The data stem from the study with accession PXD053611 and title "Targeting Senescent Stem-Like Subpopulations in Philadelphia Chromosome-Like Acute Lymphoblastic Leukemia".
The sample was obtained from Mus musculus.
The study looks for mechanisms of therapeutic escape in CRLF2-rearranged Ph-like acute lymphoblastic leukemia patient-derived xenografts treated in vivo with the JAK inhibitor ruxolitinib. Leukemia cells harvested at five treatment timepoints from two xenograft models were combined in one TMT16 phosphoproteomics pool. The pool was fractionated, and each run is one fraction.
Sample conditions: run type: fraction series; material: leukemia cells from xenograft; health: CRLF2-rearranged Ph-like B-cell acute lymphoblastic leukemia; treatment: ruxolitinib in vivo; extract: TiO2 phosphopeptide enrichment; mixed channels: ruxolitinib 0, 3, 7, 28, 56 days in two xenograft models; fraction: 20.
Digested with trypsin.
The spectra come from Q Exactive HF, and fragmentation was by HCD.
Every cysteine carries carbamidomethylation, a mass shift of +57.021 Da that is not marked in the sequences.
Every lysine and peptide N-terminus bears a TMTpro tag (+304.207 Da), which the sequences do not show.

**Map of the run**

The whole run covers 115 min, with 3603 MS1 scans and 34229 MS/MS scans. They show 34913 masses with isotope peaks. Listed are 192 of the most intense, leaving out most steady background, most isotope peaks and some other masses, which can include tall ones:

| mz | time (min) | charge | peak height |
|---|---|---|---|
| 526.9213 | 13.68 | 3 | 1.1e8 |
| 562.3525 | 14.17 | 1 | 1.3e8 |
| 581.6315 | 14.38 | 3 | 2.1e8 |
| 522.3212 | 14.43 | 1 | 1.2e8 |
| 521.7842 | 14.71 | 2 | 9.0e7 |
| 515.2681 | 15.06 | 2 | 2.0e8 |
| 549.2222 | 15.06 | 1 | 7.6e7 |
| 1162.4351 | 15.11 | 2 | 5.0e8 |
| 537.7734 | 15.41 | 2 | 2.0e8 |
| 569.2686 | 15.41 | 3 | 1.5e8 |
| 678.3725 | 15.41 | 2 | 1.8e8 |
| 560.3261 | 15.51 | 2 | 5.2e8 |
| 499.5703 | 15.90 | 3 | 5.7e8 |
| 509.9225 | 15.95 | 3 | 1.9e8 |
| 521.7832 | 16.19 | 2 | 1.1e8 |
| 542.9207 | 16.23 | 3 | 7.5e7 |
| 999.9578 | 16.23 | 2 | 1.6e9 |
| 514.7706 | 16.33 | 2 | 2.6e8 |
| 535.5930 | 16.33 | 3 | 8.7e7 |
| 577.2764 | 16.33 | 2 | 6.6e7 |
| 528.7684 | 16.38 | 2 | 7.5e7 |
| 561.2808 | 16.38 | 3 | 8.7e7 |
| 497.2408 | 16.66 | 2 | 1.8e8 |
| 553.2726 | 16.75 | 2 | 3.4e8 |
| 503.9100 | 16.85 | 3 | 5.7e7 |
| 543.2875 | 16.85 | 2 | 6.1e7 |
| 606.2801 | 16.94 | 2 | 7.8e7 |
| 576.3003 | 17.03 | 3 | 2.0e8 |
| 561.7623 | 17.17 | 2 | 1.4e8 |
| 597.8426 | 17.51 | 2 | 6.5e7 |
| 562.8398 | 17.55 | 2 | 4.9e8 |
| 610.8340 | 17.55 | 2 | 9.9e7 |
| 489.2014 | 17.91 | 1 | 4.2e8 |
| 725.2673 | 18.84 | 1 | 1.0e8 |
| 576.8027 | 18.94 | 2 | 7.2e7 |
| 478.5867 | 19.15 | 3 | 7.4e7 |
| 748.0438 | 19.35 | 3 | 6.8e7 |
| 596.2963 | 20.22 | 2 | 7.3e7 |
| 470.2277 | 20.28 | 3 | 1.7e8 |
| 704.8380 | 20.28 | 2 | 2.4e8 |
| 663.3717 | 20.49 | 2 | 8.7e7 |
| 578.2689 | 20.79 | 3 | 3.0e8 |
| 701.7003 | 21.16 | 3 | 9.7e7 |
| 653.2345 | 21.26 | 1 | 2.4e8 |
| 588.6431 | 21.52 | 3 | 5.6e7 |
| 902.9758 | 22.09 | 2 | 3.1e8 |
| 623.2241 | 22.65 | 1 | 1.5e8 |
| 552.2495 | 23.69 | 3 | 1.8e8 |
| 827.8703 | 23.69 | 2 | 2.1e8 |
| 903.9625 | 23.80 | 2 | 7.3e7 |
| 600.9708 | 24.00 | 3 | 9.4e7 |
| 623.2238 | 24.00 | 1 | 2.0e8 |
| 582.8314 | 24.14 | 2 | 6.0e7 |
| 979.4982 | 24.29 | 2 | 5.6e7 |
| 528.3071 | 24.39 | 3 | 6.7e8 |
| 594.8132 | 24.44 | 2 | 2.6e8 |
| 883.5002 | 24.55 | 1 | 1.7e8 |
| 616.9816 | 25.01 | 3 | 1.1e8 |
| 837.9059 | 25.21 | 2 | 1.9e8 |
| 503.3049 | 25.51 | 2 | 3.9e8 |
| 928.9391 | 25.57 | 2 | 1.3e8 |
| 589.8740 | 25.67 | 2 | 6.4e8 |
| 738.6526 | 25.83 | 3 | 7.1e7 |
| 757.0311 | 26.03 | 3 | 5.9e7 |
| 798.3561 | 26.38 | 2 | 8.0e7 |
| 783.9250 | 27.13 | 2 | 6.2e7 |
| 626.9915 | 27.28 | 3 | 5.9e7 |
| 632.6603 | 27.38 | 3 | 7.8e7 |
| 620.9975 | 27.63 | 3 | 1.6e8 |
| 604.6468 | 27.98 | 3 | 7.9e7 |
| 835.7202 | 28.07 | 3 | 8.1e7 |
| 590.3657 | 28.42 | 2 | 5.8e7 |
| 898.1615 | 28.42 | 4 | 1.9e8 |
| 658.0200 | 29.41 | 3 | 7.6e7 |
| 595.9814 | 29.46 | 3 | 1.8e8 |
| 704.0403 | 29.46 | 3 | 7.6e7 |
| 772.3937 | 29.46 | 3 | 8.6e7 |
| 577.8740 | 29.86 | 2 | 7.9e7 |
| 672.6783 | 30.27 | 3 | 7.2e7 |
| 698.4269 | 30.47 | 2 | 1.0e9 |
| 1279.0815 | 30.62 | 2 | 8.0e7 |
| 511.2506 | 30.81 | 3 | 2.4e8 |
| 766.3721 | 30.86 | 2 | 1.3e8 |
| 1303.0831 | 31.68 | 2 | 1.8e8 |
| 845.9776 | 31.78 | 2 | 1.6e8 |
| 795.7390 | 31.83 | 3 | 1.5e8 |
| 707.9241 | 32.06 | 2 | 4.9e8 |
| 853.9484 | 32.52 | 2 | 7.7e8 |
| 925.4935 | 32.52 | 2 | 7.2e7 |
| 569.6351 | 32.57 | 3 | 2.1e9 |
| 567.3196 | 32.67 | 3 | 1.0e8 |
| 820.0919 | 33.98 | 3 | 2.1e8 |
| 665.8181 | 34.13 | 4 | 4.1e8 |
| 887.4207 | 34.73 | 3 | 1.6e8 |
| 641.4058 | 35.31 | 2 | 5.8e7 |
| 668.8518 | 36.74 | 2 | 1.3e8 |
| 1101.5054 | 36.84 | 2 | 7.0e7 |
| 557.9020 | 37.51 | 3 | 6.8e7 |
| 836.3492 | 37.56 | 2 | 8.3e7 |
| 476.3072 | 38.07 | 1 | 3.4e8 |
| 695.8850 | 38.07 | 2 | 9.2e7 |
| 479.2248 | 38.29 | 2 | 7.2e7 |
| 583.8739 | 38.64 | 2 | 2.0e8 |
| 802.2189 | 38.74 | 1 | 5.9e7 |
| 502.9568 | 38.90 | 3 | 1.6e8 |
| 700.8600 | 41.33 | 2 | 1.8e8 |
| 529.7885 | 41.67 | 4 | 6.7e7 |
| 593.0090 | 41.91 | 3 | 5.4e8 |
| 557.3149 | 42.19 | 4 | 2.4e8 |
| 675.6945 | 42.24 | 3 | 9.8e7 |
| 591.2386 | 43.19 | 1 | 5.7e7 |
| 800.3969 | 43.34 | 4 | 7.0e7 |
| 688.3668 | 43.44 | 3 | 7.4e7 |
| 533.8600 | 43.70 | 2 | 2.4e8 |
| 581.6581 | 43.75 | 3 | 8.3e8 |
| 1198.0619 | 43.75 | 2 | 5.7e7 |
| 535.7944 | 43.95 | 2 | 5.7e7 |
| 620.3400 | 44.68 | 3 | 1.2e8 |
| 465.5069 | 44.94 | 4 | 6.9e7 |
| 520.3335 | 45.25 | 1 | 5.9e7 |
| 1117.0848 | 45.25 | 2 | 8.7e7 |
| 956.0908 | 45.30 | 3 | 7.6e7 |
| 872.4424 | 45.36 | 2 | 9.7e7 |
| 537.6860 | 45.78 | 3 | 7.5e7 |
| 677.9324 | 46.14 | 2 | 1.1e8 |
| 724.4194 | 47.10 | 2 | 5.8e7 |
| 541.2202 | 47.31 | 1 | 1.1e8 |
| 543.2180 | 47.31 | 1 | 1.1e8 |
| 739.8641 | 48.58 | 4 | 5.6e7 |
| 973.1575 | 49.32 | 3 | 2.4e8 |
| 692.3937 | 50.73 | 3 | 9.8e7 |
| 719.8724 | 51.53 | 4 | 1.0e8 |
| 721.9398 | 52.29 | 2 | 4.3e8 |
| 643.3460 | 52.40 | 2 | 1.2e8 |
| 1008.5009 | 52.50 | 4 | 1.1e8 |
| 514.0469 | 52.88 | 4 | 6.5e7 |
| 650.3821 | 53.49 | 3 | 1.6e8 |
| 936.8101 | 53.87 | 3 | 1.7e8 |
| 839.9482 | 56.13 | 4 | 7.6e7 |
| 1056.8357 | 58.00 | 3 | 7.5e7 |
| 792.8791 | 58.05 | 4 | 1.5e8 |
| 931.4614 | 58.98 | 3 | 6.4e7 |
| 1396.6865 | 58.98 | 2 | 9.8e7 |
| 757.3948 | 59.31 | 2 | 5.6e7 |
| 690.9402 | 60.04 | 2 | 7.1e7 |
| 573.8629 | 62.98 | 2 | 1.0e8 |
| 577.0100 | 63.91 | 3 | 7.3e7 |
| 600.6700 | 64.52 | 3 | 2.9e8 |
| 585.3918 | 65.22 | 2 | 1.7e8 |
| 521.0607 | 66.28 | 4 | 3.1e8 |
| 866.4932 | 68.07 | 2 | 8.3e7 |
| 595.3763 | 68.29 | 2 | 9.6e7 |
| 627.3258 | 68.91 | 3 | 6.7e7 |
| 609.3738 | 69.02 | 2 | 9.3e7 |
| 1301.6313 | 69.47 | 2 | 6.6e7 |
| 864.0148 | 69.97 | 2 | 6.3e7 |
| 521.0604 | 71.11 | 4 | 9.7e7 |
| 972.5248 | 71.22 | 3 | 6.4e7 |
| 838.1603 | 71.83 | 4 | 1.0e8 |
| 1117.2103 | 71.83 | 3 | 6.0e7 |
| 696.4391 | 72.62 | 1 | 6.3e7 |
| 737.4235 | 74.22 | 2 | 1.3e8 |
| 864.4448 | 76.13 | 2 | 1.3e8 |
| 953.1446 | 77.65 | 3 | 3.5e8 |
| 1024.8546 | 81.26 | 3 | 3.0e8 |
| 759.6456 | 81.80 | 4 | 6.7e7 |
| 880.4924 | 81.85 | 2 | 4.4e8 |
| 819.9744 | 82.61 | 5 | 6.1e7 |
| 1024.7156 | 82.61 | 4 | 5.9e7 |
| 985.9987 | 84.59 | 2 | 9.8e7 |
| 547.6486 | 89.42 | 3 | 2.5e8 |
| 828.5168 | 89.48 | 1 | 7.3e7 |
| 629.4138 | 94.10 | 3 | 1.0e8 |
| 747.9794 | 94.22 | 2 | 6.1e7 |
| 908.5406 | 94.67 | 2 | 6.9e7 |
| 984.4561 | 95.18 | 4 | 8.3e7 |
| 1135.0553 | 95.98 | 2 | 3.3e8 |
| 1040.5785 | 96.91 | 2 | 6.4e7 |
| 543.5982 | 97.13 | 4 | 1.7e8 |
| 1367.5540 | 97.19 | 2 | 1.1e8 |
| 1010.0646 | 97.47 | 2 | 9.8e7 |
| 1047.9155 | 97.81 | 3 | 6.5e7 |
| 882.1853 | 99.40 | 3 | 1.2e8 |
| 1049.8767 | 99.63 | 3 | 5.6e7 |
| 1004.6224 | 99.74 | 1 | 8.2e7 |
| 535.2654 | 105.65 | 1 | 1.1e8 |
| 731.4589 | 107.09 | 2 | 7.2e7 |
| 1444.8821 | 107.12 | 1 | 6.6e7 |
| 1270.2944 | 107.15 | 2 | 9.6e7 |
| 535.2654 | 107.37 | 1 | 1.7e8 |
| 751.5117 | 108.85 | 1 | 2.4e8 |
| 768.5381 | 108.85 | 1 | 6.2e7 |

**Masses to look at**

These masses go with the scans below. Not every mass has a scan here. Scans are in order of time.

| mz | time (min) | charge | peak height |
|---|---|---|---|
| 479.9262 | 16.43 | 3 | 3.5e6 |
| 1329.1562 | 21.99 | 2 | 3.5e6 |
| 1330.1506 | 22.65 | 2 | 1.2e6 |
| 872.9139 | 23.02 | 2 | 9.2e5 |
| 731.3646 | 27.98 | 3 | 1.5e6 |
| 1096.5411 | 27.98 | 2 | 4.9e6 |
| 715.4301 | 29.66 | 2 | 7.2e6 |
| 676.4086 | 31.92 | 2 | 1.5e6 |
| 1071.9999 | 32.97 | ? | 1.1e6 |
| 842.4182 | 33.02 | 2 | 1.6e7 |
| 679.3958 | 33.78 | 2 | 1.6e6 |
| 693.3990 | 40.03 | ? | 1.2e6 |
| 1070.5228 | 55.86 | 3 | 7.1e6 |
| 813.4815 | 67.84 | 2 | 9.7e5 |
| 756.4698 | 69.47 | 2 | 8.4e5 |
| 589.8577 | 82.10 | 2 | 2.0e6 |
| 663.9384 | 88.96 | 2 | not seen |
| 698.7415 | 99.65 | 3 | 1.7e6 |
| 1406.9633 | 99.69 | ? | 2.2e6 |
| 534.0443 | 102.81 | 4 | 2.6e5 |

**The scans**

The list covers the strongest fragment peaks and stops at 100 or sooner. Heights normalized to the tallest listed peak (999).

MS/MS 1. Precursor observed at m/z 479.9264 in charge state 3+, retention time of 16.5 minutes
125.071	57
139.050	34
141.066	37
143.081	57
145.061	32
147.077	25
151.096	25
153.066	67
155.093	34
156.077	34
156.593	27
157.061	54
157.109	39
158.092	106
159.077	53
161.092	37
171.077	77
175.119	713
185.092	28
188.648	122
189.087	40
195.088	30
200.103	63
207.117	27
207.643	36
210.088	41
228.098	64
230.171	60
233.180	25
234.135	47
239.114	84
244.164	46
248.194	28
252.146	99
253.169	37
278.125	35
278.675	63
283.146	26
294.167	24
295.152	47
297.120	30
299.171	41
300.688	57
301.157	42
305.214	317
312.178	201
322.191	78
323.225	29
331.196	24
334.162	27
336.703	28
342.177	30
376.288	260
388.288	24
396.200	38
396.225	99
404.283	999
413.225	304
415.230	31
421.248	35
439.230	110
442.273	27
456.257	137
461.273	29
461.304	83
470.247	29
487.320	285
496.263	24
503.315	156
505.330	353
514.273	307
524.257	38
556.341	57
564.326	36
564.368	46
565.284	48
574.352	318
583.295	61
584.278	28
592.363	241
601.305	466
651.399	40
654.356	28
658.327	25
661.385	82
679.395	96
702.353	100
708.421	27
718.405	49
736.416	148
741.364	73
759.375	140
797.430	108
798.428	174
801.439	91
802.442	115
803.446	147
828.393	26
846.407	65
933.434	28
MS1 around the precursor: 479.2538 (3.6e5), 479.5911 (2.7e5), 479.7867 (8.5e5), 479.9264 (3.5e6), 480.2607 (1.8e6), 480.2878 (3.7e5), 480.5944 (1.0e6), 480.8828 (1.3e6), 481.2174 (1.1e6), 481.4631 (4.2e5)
Best candidate: VTSSGTSTTHR
Assignment confidence: secure
Marked peaks:
175.12,y1 +R
312.18,y2 +H
156.59,y2 2+
413.23,y3 +T
207.12,y3 2+
514.27,y4 +T
601.31,y5 +S
301.16,y5 2+
702.35,y6 +T
759.38,y7 +G
846.41,y8 +S
933.43,y9 +S
404.28,b1 +V
505.33,b2 +T
592.36,b3 +S
679.40,b4 +S
736.42,b5 +G
157.11,y1-H2O
158.09,y1-NH3
294.17,y2-H2O
295.15,y2-NH3
396.20,y3-NH3
496.26,y4-H2O
583.30,y5-H2O
584.28,y5-NH3
741.36,y7-H2O
828.39,y8-H2O
487.32,b2-H2O
574.35,b3-H2O
661.39,b4-H2O
718.41,b5-H2O
376.29,a1
564.37,a3
651.40,a4
708.42,a5
141.07,int. GT-H2O
145.06,int. SG
159.08,int. GT
161.09,int. TS-CO
171.08,int. TS-H2O
189.09,int. TS
239.11,int. TH
305.21,cleaved tag

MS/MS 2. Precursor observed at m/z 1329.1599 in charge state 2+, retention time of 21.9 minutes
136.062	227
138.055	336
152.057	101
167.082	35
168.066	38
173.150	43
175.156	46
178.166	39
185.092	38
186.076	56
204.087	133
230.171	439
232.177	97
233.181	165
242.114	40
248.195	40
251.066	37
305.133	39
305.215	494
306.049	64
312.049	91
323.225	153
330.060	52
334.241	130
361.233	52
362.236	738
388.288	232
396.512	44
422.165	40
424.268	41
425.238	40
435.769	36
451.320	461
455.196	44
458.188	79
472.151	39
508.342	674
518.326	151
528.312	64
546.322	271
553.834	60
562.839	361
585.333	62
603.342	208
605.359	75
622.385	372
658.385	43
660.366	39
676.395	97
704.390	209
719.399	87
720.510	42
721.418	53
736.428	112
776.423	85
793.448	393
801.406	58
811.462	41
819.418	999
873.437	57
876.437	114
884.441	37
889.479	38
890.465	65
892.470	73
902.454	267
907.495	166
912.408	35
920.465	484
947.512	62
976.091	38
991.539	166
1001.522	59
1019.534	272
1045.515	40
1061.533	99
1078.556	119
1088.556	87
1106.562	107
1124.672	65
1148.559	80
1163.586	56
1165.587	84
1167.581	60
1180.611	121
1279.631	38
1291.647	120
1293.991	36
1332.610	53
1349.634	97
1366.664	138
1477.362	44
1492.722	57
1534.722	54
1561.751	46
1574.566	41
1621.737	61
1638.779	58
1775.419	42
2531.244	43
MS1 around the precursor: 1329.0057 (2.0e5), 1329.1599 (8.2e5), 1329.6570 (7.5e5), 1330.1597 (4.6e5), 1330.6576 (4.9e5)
Best candidate: GPSGTDTVSGQSNSGNNGNNGK
Assignment confidence: secure
Marked peaks:
451.32,y1 +K
508.34,y2 +G
622.39,y3 +N
736.43,y4 +N
793.45,y5 +G
907.50,y6 +N
1078.56,y8 +GN
1165.59,y9 +S
1279.63,y10 +N
1366.66,y11 +S
1638.78,y14 +SGQ
362.24,b1 +G
546.32,b3 +PS
603.34,b4 +G
704.39,b5 +T
819.42,b6 +D
920.47,b7 +T
1019.53,b8 +V
1106.56,b9 +S
1163.59,b10 +G
1291.65,b11 +Q
1492.72,b13 +SN
605.36,y3-NH3
719.40,y4-NH3
776.42,y5-NH3
890.47,y6-NH3
1061.53,y8-NH3
1349.63,y11-NH3
1534.72,y13-NH3
1621.74,y14-NH3
528.31,b3-H2O
585.33,b4-H2O
801.41,b6-H2O
902.45,b7-H2O
1001.52,b8-H2O
1088.56,b9-H2O
1561.75,b14-H2O
334.24,a1
518.33,a3
676.40,a5
892.47,a7
991.54,a8
167.08,int. PS-H2O
185.09,int. PS
242.11,int. PSG
458.19,int. PSGTD
305.22,cleaved tag

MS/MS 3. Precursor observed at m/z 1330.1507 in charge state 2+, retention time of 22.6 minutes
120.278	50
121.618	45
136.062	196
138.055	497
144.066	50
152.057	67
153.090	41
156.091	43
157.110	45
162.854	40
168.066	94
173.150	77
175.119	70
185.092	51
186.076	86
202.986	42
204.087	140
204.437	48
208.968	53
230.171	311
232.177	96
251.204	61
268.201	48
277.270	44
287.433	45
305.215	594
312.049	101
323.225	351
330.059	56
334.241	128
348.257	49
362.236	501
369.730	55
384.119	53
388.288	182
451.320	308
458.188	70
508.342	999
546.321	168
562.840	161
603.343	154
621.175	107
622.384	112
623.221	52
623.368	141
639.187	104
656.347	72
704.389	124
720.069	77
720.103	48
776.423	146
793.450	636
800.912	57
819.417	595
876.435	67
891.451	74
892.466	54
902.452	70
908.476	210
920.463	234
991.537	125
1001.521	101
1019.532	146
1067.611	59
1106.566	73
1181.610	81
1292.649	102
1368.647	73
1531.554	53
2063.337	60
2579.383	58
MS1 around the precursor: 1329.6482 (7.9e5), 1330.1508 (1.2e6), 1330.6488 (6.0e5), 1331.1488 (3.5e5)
Best candidate: GPSGTDTVSGQSNSGNN[+0.9840]GNNGK selected as M+1
Assignment confidence: probable
Marked peaks:
451.32,y1 +K
508.34,y2 +G
622.38,y3 +N
793.45,y5 +GN
908.48,y6 +N[+0.9840]
362.24,b1 +G
546.32,b3 +PS
603.34,b4 +G
704.39,b5 +T
819.42,b6 +D
920.46,b7 +T
1019.53,b8 +V
1106.57,b9 +S
776.42,y5-NH3
891.45,y6-NH3
902.45,b7-H2O
1001.52,b8-H2O
334.24,a1
892.47,a7
991.54,a8
185.09,int. PS
458.19,int. PSGTD
305.22,cleaved tag

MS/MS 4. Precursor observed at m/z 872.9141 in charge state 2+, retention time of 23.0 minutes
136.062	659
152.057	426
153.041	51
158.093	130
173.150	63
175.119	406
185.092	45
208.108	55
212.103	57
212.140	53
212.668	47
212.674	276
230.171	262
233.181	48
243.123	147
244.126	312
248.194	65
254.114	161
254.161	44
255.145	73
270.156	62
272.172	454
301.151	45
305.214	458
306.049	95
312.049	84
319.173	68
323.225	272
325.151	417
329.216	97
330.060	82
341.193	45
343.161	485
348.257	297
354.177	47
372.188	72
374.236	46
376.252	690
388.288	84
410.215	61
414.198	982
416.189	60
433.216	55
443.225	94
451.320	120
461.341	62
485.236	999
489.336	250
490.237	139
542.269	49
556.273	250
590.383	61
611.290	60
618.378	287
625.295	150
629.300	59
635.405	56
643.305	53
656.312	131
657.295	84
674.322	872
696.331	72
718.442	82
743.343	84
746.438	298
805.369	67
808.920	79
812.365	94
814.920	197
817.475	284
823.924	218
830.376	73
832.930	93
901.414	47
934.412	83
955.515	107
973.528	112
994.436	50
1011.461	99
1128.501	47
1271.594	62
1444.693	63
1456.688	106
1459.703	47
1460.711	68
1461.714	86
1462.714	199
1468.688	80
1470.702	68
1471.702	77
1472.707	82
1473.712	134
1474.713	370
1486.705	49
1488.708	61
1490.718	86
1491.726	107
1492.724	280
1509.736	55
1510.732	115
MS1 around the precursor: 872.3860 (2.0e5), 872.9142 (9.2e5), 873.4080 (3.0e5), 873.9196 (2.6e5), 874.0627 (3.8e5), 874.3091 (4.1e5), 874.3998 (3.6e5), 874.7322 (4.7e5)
Best candidate: ALEQASS[+79.9663]PSGNGSR
Assignment confidence: probable
Other candidates: ALEQAS[+79.9663]SPSGNGSR (outside chance)
Marked peaks (first sequence):
175.12,y1 +R
319.17,y3 +GS
433.22,y4 +N
490.24,y5 +G
674.32,y7 +PS
376.25,b1 +A
489.34,b2 +L
618.38,b3 +E
746.44,b4 +Q
817.48,b5 +A
158.09,y1-NH3
416.19,y4-NH3
656.31,y7-H2O
657.30,y7-NH3
743.34,y8-H3PO4
830.38,y9-H3PO4
901.41,y10-H3PO4
1271.59,y13-H3PO4
973.53,b7-H3PO4
348.26,a1
461.34,a2
590.38,a3
718.44,a4
823.92,prec-H3PO4 2+
305.21,cleaved tag

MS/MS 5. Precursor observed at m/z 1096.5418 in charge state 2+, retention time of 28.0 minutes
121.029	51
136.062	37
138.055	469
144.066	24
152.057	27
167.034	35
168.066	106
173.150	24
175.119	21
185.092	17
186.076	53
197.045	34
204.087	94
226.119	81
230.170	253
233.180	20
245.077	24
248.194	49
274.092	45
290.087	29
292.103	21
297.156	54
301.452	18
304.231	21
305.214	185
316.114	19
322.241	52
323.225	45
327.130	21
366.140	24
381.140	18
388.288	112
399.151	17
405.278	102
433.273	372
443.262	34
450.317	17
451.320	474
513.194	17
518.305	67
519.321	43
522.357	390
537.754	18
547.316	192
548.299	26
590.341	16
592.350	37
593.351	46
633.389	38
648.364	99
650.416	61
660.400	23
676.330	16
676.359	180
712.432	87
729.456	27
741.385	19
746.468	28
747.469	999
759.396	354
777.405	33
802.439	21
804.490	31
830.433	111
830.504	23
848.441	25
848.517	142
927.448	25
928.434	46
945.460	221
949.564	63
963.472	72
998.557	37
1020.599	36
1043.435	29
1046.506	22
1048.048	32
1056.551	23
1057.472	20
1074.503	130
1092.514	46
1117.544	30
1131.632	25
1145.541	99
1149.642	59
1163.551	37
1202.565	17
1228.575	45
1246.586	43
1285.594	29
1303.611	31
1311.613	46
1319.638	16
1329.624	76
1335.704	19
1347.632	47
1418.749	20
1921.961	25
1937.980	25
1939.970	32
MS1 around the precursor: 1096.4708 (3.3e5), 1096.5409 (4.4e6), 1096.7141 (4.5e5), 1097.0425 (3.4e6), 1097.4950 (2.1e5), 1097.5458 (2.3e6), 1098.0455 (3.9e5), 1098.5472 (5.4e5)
Best candidate: QNET[+79.9663]ADEATTPQAK
Assignment confidence: secure
Marked peaks:
451.32,y1 +K
522.36,y2 +A
650.42,y3 +Q
747.47,y4 +P
848.52,y5 +T
949.56,y6 +T
1020.60,y7 +A
1149.64,y8 +E
1335.70,y10 +AD
433.27,b1 +Q
547.32,b2 +N
676.36,b3 +E
1043.44,b6 +T[+79.9663]AD
633.39,y3-NH3
729.46,y4-H2O
830.50,y5-H2O
1131.63,y8-H2O
1418.75,y11-H3PO4
759.40,b4-H3PO4
830.43,b5-H3PO4
945.46,b6-H3PO4
1074.50,b7-H3PO4
1145.54,b8-H3PO4
1246.59,b9-H3PO4
1347.63,b10-H3PO4
405.28,a1
519.32,a2
648.36,a3
226.12,int. PQ
245.08,int. DE
297.16,int. PQA
316.11,int. ADE
305.21,cleaved tag

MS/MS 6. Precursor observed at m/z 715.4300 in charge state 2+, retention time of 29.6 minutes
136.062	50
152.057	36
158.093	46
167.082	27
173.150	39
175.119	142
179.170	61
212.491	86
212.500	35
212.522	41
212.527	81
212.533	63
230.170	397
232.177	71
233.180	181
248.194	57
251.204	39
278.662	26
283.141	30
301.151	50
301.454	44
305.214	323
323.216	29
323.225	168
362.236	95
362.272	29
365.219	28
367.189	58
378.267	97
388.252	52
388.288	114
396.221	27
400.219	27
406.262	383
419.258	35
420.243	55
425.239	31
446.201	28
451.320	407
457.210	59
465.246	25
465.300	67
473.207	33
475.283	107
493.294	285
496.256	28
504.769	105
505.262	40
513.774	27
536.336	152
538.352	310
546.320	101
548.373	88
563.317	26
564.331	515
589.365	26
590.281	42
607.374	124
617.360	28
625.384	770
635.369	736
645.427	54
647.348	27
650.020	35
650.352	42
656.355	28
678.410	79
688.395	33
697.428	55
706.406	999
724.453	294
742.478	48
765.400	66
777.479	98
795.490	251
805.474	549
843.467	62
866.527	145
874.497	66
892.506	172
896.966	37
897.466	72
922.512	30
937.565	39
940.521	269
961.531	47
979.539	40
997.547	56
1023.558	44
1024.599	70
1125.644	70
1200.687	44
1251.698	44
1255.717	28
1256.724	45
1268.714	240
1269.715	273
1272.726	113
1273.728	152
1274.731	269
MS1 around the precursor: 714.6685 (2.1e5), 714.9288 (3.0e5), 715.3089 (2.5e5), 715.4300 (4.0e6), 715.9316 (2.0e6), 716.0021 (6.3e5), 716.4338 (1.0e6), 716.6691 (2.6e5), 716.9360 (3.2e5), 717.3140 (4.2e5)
Best candidate: TSAAAVSSK
Assignment confidence: secure
Marked peaks:
451.32,y1 +K
538.35,y2 +S
625.38,y3 +S
724.45,y4 +V
795.49,y5 +A
866.53,y6 +A
937.57,y7 +A
1024.60,y8 +S
406.26,b1 +T
493.29,b2 +S
564.33,b3 +A
635.37,b4 +A
706.41,b5 +A
805.47,b6 +V
892.51,b7 +S
979.54,b8 +S
607.37,y3-H2O
777.48,y5-H2O
475.28,b2-H2O
546.32,b3-H2O
617.36,b4-H2O
688.40,b5-H2O
874.50,b7-H2O
961.53,b8-H2O
378.27,a1
465.30,a2
536.34,a3
678.41,a5
301.15,int. SAAA
305.21,cleaved tag

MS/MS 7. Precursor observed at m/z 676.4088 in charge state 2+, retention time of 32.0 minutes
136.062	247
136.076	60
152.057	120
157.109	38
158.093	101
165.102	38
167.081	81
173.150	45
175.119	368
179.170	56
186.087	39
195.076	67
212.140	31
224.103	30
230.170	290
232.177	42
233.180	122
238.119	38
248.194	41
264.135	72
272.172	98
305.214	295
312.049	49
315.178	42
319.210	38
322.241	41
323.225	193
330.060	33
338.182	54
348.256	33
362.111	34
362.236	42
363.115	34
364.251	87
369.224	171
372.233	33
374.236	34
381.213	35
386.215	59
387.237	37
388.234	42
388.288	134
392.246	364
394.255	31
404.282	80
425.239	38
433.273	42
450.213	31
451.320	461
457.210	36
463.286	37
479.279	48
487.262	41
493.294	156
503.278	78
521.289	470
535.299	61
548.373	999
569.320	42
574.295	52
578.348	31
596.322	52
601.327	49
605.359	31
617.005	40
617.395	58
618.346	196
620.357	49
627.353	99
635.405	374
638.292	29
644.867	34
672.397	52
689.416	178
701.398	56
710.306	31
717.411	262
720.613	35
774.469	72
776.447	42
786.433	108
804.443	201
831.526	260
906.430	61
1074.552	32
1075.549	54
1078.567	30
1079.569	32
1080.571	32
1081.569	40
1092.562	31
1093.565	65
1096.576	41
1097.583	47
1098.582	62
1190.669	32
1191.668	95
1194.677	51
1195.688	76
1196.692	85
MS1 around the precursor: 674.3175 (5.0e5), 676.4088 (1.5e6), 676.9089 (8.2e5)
Best candidate: SEPVSPK
Assignment confidence: secure
Marked peaks:
451.32,y1 +K
548.37,y2 +P
635.41,y3 +S
831.53,y5 +PV
392.25,b1 +S
521.29,b2 +E
618.35,b3 +P
717.41,b4 +V
804.44,b5 +S
617.40,y3-H2O
503.28,b2-H2O
786.43,b5-H2O
364.25,a1
493.29,a2
689.42,a4
776.45,a5
381.21,int. PVSP
305.21,cleaved tag

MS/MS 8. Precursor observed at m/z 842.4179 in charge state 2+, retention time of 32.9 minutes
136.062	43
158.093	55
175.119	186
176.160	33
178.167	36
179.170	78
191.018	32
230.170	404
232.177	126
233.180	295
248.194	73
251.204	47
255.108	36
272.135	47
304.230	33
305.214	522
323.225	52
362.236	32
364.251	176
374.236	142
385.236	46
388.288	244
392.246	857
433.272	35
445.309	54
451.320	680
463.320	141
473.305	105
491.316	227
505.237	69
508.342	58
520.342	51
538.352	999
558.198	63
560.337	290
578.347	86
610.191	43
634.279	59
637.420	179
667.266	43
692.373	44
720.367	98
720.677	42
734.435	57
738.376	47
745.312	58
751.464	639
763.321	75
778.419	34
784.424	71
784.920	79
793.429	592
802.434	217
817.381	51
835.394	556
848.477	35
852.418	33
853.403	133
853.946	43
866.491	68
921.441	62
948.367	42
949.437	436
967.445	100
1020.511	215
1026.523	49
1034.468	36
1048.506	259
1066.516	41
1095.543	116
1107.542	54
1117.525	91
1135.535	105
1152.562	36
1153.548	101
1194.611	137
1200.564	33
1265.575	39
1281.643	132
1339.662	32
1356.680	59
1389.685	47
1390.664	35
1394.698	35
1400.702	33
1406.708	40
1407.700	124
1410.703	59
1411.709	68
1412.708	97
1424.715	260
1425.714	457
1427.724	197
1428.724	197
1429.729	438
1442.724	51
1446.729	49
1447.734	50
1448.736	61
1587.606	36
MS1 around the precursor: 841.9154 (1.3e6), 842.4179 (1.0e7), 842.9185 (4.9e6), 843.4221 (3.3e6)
Best candidate: SVS[+79.9663]CDNVSK
Assignment confidence: secure
Marked peaks:
451.32,y1 +K
538.35,y2 +S
637.42,y3 +V
751.46,y4 +N
866.49,y5 +D
1026.52,y6 +C
392.25,b1 +S
491.32,b2 +V
520.34,y2-H2O
734.44,y4-NH3
848.48,y5-H2O
1095.54,y7-H3PO4
1194.61,y8-H3PO4
473.31,b2-H2O
560.34,b3-H3PO4
720.37,b4-H3PO4
835.39,b5-H3PO4
949.44,b6-H3PO4
1048.51,b7-H3PO4
1135.54,b8-H3PO4
364.25,a1
463.32,a2
793.43,prec-H3PO4 2+
305.21,cleaved tag

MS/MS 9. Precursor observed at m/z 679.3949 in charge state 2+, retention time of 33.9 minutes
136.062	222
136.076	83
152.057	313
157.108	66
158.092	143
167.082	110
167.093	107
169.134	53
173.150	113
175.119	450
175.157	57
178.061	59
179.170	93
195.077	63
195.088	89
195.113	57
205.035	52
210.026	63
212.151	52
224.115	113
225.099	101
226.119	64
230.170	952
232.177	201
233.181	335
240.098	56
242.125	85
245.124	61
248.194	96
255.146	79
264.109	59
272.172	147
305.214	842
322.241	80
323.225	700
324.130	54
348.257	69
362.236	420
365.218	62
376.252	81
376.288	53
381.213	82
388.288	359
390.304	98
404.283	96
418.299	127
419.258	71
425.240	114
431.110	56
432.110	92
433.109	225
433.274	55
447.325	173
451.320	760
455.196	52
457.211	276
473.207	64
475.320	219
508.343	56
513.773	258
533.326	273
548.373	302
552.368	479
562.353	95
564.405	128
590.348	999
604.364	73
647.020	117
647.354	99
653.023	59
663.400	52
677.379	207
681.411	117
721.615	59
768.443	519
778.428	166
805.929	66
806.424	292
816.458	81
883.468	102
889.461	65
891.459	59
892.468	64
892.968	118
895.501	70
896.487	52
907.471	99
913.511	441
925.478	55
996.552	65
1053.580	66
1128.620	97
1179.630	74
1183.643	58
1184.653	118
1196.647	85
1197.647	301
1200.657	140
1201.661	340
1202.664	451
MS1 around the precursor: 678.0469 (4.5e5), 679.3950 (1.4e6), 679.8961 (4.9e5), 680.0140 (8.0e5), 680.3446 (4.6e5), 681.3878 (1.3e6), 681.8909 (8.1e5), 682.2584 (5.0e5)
Best candidate: GLDSETK
Assignment confidence: secure
Marked peaks:
451.32,y1 +K
552.37,y2 +T
681.41,y3 +E
768.44,y4 +S
883.47,y5 +D
996.55,y6 +L
362.24,b1 +G
475.32,b2 +L
590.35,b3 +D
677.38,b4 +S
806.42,b5 +E
907.47,b6 +T
663.40,y3-H2O
889.46,b6-H2O
447.33,a2
562.35,a3
778.43,a5
305.21,cleaved tag

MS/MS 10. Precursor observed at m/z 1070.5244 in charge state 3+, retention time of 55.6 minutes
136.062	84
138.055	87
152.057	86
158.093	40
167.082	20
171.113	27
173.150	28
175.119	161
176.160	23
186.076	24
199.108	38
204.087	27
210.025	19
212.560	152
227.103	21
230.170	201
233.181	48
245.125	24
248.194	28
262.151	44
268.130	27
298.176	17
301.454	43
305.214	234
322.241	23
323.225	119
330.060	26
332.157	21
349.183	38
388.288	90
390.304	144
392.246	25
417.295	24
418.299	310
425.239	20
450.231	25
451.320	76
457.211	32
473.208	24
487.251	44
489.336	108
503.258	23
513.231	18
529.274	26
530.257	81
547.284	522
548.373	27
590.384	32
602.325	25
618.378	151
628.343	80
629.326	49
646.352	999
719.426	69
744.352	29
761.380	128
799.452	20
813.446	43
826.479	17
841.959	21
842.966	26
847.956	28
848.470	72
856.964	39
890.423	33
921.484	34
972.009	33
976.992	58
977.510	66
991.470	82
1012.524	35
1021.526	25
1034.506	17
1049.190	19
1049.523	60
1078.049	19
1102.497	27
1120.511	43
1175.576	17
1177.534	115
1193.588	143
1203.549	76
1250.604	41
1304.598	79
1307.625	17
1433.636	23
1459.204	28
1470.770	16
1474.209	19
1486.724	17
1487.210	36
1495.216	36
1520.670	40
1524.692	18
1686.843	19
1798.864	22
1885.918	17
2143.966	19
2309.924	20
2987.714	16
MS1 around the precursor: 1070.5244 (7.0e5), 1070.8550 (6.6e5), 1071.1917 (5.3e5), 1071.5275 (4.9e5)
Best candidate: LAETEETDKSETM[+15.9949]ETEDVPTSSR
Assignment confidence: secure
Marked peaks:
175.12,y1 +R
262.15,y2 +S
349.18,y3 +S
450.23,y4 +T
547.28,y5 +P
646.35,y6 +V
761.38,y7 +D
890.42,y8 +E
991.47,y9 +T
1120.51,y10 +E
418.30,b1 +L
489.34,b2 +A
618.38,b3 +E
719.43,b4 +T
848.47,b5 +E
977.51,b6 +E
1193.59,b8 +TD
813.45,b9 2+ +K
856.96,b10 2+ +S
921.48,b11 2+ +E
972.01,b12 2+ +T
158.09,y1-NH3
245.13,y2-NH3
332.16,y3-NH3
529.27,y5-H2O
530.26,y5-NH3
628.34,y6-H2O
629.33,y6-NH3
744.35,y7-NH3
1102.50,y10-H2O
1203.55,y11-CH4SO
1304.60,y12-CH4SO
1433.64,y13-CH4SO
1520.67,y14-CH4SO
1175.58,b8-H2O
847.96,b10-H2O 2+
390.30,a1
590.38,a3
1049.19,prec-CH4SO 3+
171.11,int. PT-CO
199.11,int. PT
298.18,int. VPT
305.21,cleaved tag
1049.52,prec-CH4SO 3+ 13C

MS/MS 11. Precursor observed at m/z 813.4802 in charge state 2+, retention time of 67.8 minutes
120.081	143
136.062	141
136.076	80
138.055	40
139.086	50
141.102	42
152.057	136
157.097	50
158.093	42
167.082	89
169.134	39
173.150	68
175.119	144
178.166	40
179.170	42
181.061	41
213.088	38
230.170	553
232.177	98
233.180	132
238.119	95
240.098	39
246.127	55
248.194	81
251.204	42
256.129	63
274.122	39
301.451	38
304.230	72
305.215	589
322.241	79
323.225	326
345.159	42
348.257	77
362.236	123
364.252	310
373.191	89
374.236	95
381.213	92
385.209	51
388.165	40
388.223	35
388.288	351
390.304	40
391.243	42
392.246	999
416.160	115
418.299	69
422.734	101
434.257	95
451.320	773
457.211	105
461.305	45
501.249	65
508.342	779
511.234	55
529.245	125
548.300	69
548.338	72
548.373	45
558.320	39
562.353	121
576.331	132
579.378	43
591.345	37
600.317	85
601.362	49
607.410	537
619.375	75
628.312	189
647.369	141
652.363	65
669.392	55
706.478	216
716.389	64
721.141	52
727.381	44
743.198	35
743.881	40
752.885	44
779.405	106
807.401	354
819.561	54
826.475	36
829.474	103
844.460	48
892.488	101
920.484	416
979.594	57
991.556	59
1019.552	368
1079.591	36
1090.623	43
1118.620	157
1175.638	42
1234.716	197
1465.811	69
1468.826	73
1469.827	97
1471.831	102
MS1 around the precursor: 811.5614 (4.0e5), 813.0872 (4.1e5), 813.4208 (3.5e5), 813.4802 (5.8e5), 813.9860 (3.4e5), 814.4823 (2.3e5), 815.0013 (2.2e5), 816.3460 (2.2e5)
Best candidate: SPSACLVVGK
Assignment confidence: secure
Marked peaks:
451.32,y1 +K
508.34,y2 +G
607.41,y3 +V
706.48,y4 +V
819.56,y5 +L
979.59,y6 +C
1234.72,y9 +PSA
392.25,b1 +S
576.33,b3 +PS
647.37,b4 +A
807.40,b5 +C
920.48,b6 +L
1019.55,b7 +V
1118.62,b8 +V
1175.64,b9 +G
558.32,b3-H2O
364.25,a1
461.31,a2
548.34,a3
619.38,a4
779.41,a5
892.49,a6
991.56,a7
1090.62,a8
157.10,int. VG
238.12,int. PSA-H2O
246.13,int. CL-CO
256.13,int. PSA
274.12,int. CL
345.16,int. ACL
373.19,int. CLV
416.16,int. PSAC
529.25,int. PSACL
628.31,int. PSACLV
305.22,cleaved tag

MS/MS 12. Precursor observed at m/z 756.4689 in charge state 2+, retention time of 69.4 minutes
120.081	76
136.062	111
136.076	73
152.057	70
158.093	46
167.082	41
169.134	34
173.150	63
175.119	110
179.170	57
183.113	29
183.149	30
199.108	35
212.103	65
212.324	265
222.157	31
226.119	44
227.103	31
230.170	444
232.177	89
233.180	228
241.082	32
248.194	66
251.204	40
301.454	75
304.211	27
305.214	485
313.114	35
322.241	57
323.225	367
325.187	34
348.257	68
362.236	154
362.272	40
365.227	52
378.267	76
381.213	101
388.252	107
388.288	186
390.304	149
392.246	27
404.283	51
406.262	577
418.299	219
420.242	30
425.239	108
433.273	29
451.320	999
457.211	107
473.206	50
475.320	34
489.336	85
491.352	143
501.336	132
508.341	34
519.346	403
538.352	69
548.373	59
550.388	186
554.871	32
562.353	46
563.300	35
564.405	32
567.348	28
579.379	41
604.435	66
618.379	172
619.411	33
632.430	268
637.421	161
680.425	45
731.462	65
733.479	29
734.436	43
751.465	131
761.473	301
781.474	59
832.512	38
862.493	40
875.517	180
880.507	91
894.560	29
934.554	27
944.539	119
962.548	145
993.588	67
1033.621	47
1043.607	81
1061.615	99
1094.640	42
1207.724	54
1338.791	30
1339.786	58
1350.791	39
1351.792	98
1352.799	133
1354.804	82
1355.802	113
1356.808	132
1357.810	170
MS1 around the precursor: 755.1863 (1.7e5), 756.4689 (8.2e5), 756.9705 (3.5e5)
Best candidate: IAEITTQK
Assignment confidence: favoured
Other candidates: LTELATQK (outside chance)
Marked peaks (first sequence):
451.32,y1 +K
579.38,y2 +Q
680.43,y3 +T
781.47,y4 +T
894.56,y5 +I
1094.64,y7 +AE
418.30,b1 +I
489.34,b2 +A
618.38,b3 +E
731.46,b4 +I
832.51,b5 +T
1061.62,b7 +TQ
562.35,y2-NH3
1043.61,b7-H2O
390.30,a1
1033.62,a7
305.21,cleaved tag

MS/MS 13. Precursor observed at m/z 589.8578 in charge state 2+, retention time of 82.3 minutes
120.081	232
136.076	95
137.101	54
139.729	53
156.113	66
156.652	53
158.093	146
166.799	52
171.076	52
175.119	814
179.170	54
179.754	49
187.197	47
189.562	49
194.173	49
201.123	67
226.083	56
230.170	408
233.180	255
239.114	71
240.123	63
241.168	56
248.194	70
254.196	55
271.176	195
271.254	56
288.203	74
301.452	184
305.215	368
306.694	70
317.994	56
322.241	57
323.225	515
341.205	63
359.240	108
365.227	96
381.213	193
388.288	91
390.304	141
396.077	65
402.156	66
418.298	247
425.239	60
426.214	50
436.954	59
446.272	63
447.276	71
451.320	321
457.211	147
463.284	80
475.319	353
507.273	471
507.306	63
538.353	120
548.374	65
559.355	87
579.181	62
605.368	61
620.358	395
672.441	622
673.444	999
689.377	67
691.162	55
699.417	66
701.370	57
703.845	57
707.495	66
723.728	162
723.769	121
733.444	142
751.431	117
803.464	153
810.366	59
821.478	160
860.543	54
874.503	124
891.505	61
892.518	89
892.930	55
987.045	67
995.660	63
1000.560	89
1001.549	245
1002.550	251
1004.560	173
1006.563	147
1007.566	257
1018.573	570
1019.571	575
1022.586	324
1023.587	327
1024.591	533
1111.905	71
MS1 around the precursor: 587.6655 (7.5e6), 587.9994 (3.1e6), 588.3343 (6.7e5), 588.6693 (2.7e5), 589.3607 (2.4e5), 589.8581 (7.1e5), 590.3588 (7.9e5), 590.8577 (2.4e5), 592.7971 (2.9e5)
Best candidate: SDLLSAIR
Assignment confidence: secure
Marked peaks:
175.12,y1 +R
288.20,y2 +I
359.24,y3 +A
446.27,y4 +S
559.36,y5 +L
672.44,y6 +L
507.27,b2 +SD
620.36,b3 +L
733.44,b4 +L
891.51,b6 +SA
158.09,y1-NH3
271.18,y2-NH3
305.22,cleaved tag

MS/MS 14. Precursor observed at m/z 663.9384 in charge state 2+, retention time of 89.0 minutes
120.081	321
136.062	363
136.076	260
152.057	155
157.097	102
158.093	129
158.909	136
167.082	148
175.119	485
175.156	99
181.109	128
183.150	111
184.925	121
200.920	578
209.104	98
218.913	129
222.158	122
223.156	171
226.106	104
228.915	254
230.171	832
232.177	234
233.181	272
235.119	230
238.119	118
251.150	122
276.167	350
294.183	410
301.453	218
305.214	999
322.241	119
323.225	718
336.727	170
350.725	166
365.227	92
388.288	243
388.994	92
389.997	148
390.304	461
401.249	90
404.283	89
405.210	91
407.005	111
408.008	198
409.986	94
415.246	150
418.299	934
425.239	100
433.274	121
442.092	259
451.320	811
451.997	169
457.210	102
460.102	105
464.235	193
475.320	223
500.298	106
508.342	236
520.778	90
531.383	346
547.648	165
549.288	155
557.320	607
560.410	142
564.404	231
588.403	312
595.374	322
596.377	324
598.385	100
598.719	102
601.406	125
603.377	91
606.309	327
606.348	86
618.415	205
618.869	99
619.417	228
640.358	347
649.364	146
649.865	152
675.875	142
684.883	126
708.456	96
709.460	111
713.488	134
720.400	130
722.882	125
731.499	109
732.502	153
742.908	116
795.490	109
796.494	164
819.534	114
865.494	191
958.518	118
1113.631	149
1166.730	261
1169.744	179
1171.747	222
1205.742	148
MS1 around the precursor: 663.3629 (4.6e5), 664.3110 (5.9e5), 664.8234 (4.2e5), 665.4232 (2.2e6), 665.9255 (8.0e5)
Best candidate: LLLSSGK selected as M+1
Assignment confidence: favoured
Other candidates: LLSLSGK selected as M+1 (outside chance)
Marked peaks (first sequence):
451.32,y1 +K
508.34,y2 +G
595.37,y3 +S
795.49,y5 +LS
418.30,b1 +L
531.38,b2 +L
731.50,b4 +LS
713.49,b4-H2O
390.30,a1
305.21,cleaved tag
596.38,y3 13C
732.50,b4 13C
796.49,y5 13C

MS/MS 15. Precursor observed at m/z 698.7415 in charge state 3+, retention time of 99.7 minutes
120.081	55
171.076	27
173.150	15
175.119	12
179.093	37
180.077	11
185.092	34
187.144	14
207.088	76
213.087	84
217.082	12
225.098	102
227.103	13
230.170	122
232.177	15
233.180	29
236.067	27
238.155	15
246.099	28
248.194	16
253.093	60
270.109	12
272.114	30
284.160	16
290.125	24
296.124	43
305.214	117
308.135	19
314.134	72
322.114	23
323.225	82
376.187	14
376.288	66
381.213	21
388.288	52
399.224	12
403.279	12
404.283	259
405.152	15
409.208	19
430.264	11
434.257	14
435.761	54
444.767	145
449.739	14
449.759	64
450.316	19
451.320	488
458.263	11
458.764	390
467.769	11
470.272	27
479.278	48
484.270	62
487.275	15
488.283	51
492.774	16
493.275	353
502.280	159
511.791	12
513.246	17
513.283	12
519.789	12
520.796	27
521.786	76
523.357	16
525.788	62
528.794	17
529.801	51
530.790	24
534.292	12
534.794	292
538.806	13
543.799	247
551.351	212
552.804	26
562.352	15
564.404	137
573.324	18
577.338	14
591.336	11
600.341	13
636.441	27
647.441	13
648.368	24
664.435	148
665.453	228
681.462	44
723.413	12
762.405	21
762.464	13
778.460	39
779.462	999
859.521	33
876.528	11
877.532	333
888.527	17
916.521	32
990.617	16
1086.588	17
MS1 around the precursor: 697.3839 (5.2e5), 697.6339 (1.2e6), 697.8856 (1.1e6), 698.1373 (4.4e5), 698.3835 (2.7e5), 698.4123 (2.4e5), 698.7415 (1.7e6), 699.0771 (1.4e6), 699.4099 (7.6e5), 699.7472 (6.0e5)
Best candidate: VFLDHSTLPDTLK
Assignment confidence: secure
Marked peaks:
451.32,y1 +K
564.40,y2 +L
665.45,y3 +T
877.53,y5 +PD
990.62,y6 +L
404.28,b1 +V
551.35,b2 +F
664.44,b3 +L
779.46,b4 +D
916.52,b5 +H
458.76,b5 2+
502.28,b6 2+ +S
552.80,b7 2+ +T
647.44,y3-H2O
762.46,y4-H2O
859.52,y5-H2O
430.26,y5-H2O 2+
449.76,b5-H2O 2+
493.28,b6-H2O 2+
1086.59,b7-H2O
543.80,b7-H2O 2+
600.34,b8-H2O 2+
376.29,a1
523.36,a2
636.44,a3
888.53,a5
185.09,int. PD-CO
207.09,int. HS-H2O
213.09,int. PD
217.08,int. DT
225.10,int. HS
253.09,int. DH
296.12,int. PDT-H2O
314.13,int. PDT
376.19,int. FLD
399.22,int. STLP
513.25,int. FLDH
120.08,immonium F
305.21,cleaved tag

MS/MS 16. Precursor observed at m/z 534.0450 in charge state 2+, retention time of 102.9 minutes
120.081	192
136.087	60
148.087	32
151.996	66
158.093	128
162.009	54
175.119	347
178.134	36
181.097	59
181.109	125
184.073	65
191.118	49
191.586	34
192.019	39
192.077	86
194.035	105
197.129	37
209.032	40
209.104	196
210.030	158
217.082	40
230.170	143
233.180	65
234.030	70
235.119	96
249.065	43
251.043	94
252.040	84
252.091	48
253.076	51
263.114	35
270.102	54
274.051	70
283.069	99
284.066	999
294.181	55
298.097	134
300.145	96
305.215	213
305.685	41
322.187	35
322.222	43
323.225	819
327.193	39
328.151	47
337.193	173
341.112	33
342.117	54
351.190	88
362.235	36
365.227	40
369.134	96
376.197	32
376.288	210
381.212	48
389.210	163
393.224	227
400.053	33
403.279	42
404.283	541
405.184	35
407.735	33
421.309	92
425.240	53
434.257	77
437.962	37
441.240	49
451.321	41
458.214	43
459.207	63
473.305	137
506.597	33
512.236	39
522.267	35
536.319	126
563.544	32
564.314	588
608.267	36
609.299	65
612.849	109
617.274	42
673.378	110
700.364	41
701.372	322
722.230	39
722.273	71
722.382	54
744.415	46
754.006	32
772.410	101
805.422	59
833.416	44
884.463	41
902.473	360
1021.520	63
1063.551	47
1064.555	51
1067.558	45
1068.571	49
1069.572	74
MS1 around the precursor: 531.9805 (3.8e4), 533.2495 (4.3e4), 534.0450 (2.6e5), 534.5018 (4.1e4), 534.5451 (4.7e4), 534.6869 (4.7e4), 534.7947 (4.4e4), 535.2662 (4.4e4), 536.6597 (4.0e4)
Best candidate: no confident match

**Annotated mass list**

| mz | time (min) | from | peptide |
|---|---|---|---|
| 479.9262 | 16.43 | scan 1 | VTSSGTSTTHR |
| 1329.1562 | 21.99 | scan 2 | GPSGTDTVSGQSNSGNNGNNGK |
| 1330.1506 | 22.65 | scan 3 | GPSGTDTVSGQSNSGNN[+0.9840]GNNGK selected as M+1 |
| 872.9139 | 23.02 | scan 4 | ALEQASS[+79.9663]PSGNGSR (site uncertain) |
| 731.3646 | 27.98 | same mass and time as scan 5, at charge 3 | QNET[+79.9663]ADEATTPQAK |
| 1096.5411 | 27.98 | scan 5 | QNET[+79.9663]ADEATTPQAK |
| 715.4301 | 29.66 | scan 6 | TSAAAVSSK |
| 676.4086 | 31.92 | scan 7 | SEPVSPK |
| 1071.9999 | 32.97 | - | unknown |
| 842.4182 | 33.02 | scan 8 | SVS[+79.9663]CDNVSK |
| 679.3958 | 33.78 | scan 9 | GLDSETK |
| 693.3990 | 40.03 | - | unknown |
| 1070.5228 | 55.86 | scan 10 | LAETEETDKSETM[+15.9949]ETEDVPTSSR |
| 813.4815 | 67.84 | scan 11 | SPSACLVVGK |
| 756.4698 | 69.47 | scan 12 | IAEITTQK (uncertain) |
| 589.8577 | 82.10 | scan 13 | SDLLSAIR |
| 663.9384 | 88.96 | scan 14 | LLLSSGK selected as M+1 (uncertain) |
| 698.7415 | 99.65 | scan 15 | VFLDHSTLPDTLK |
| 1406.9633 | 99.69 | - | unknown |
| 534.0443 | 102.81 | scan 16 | unknown |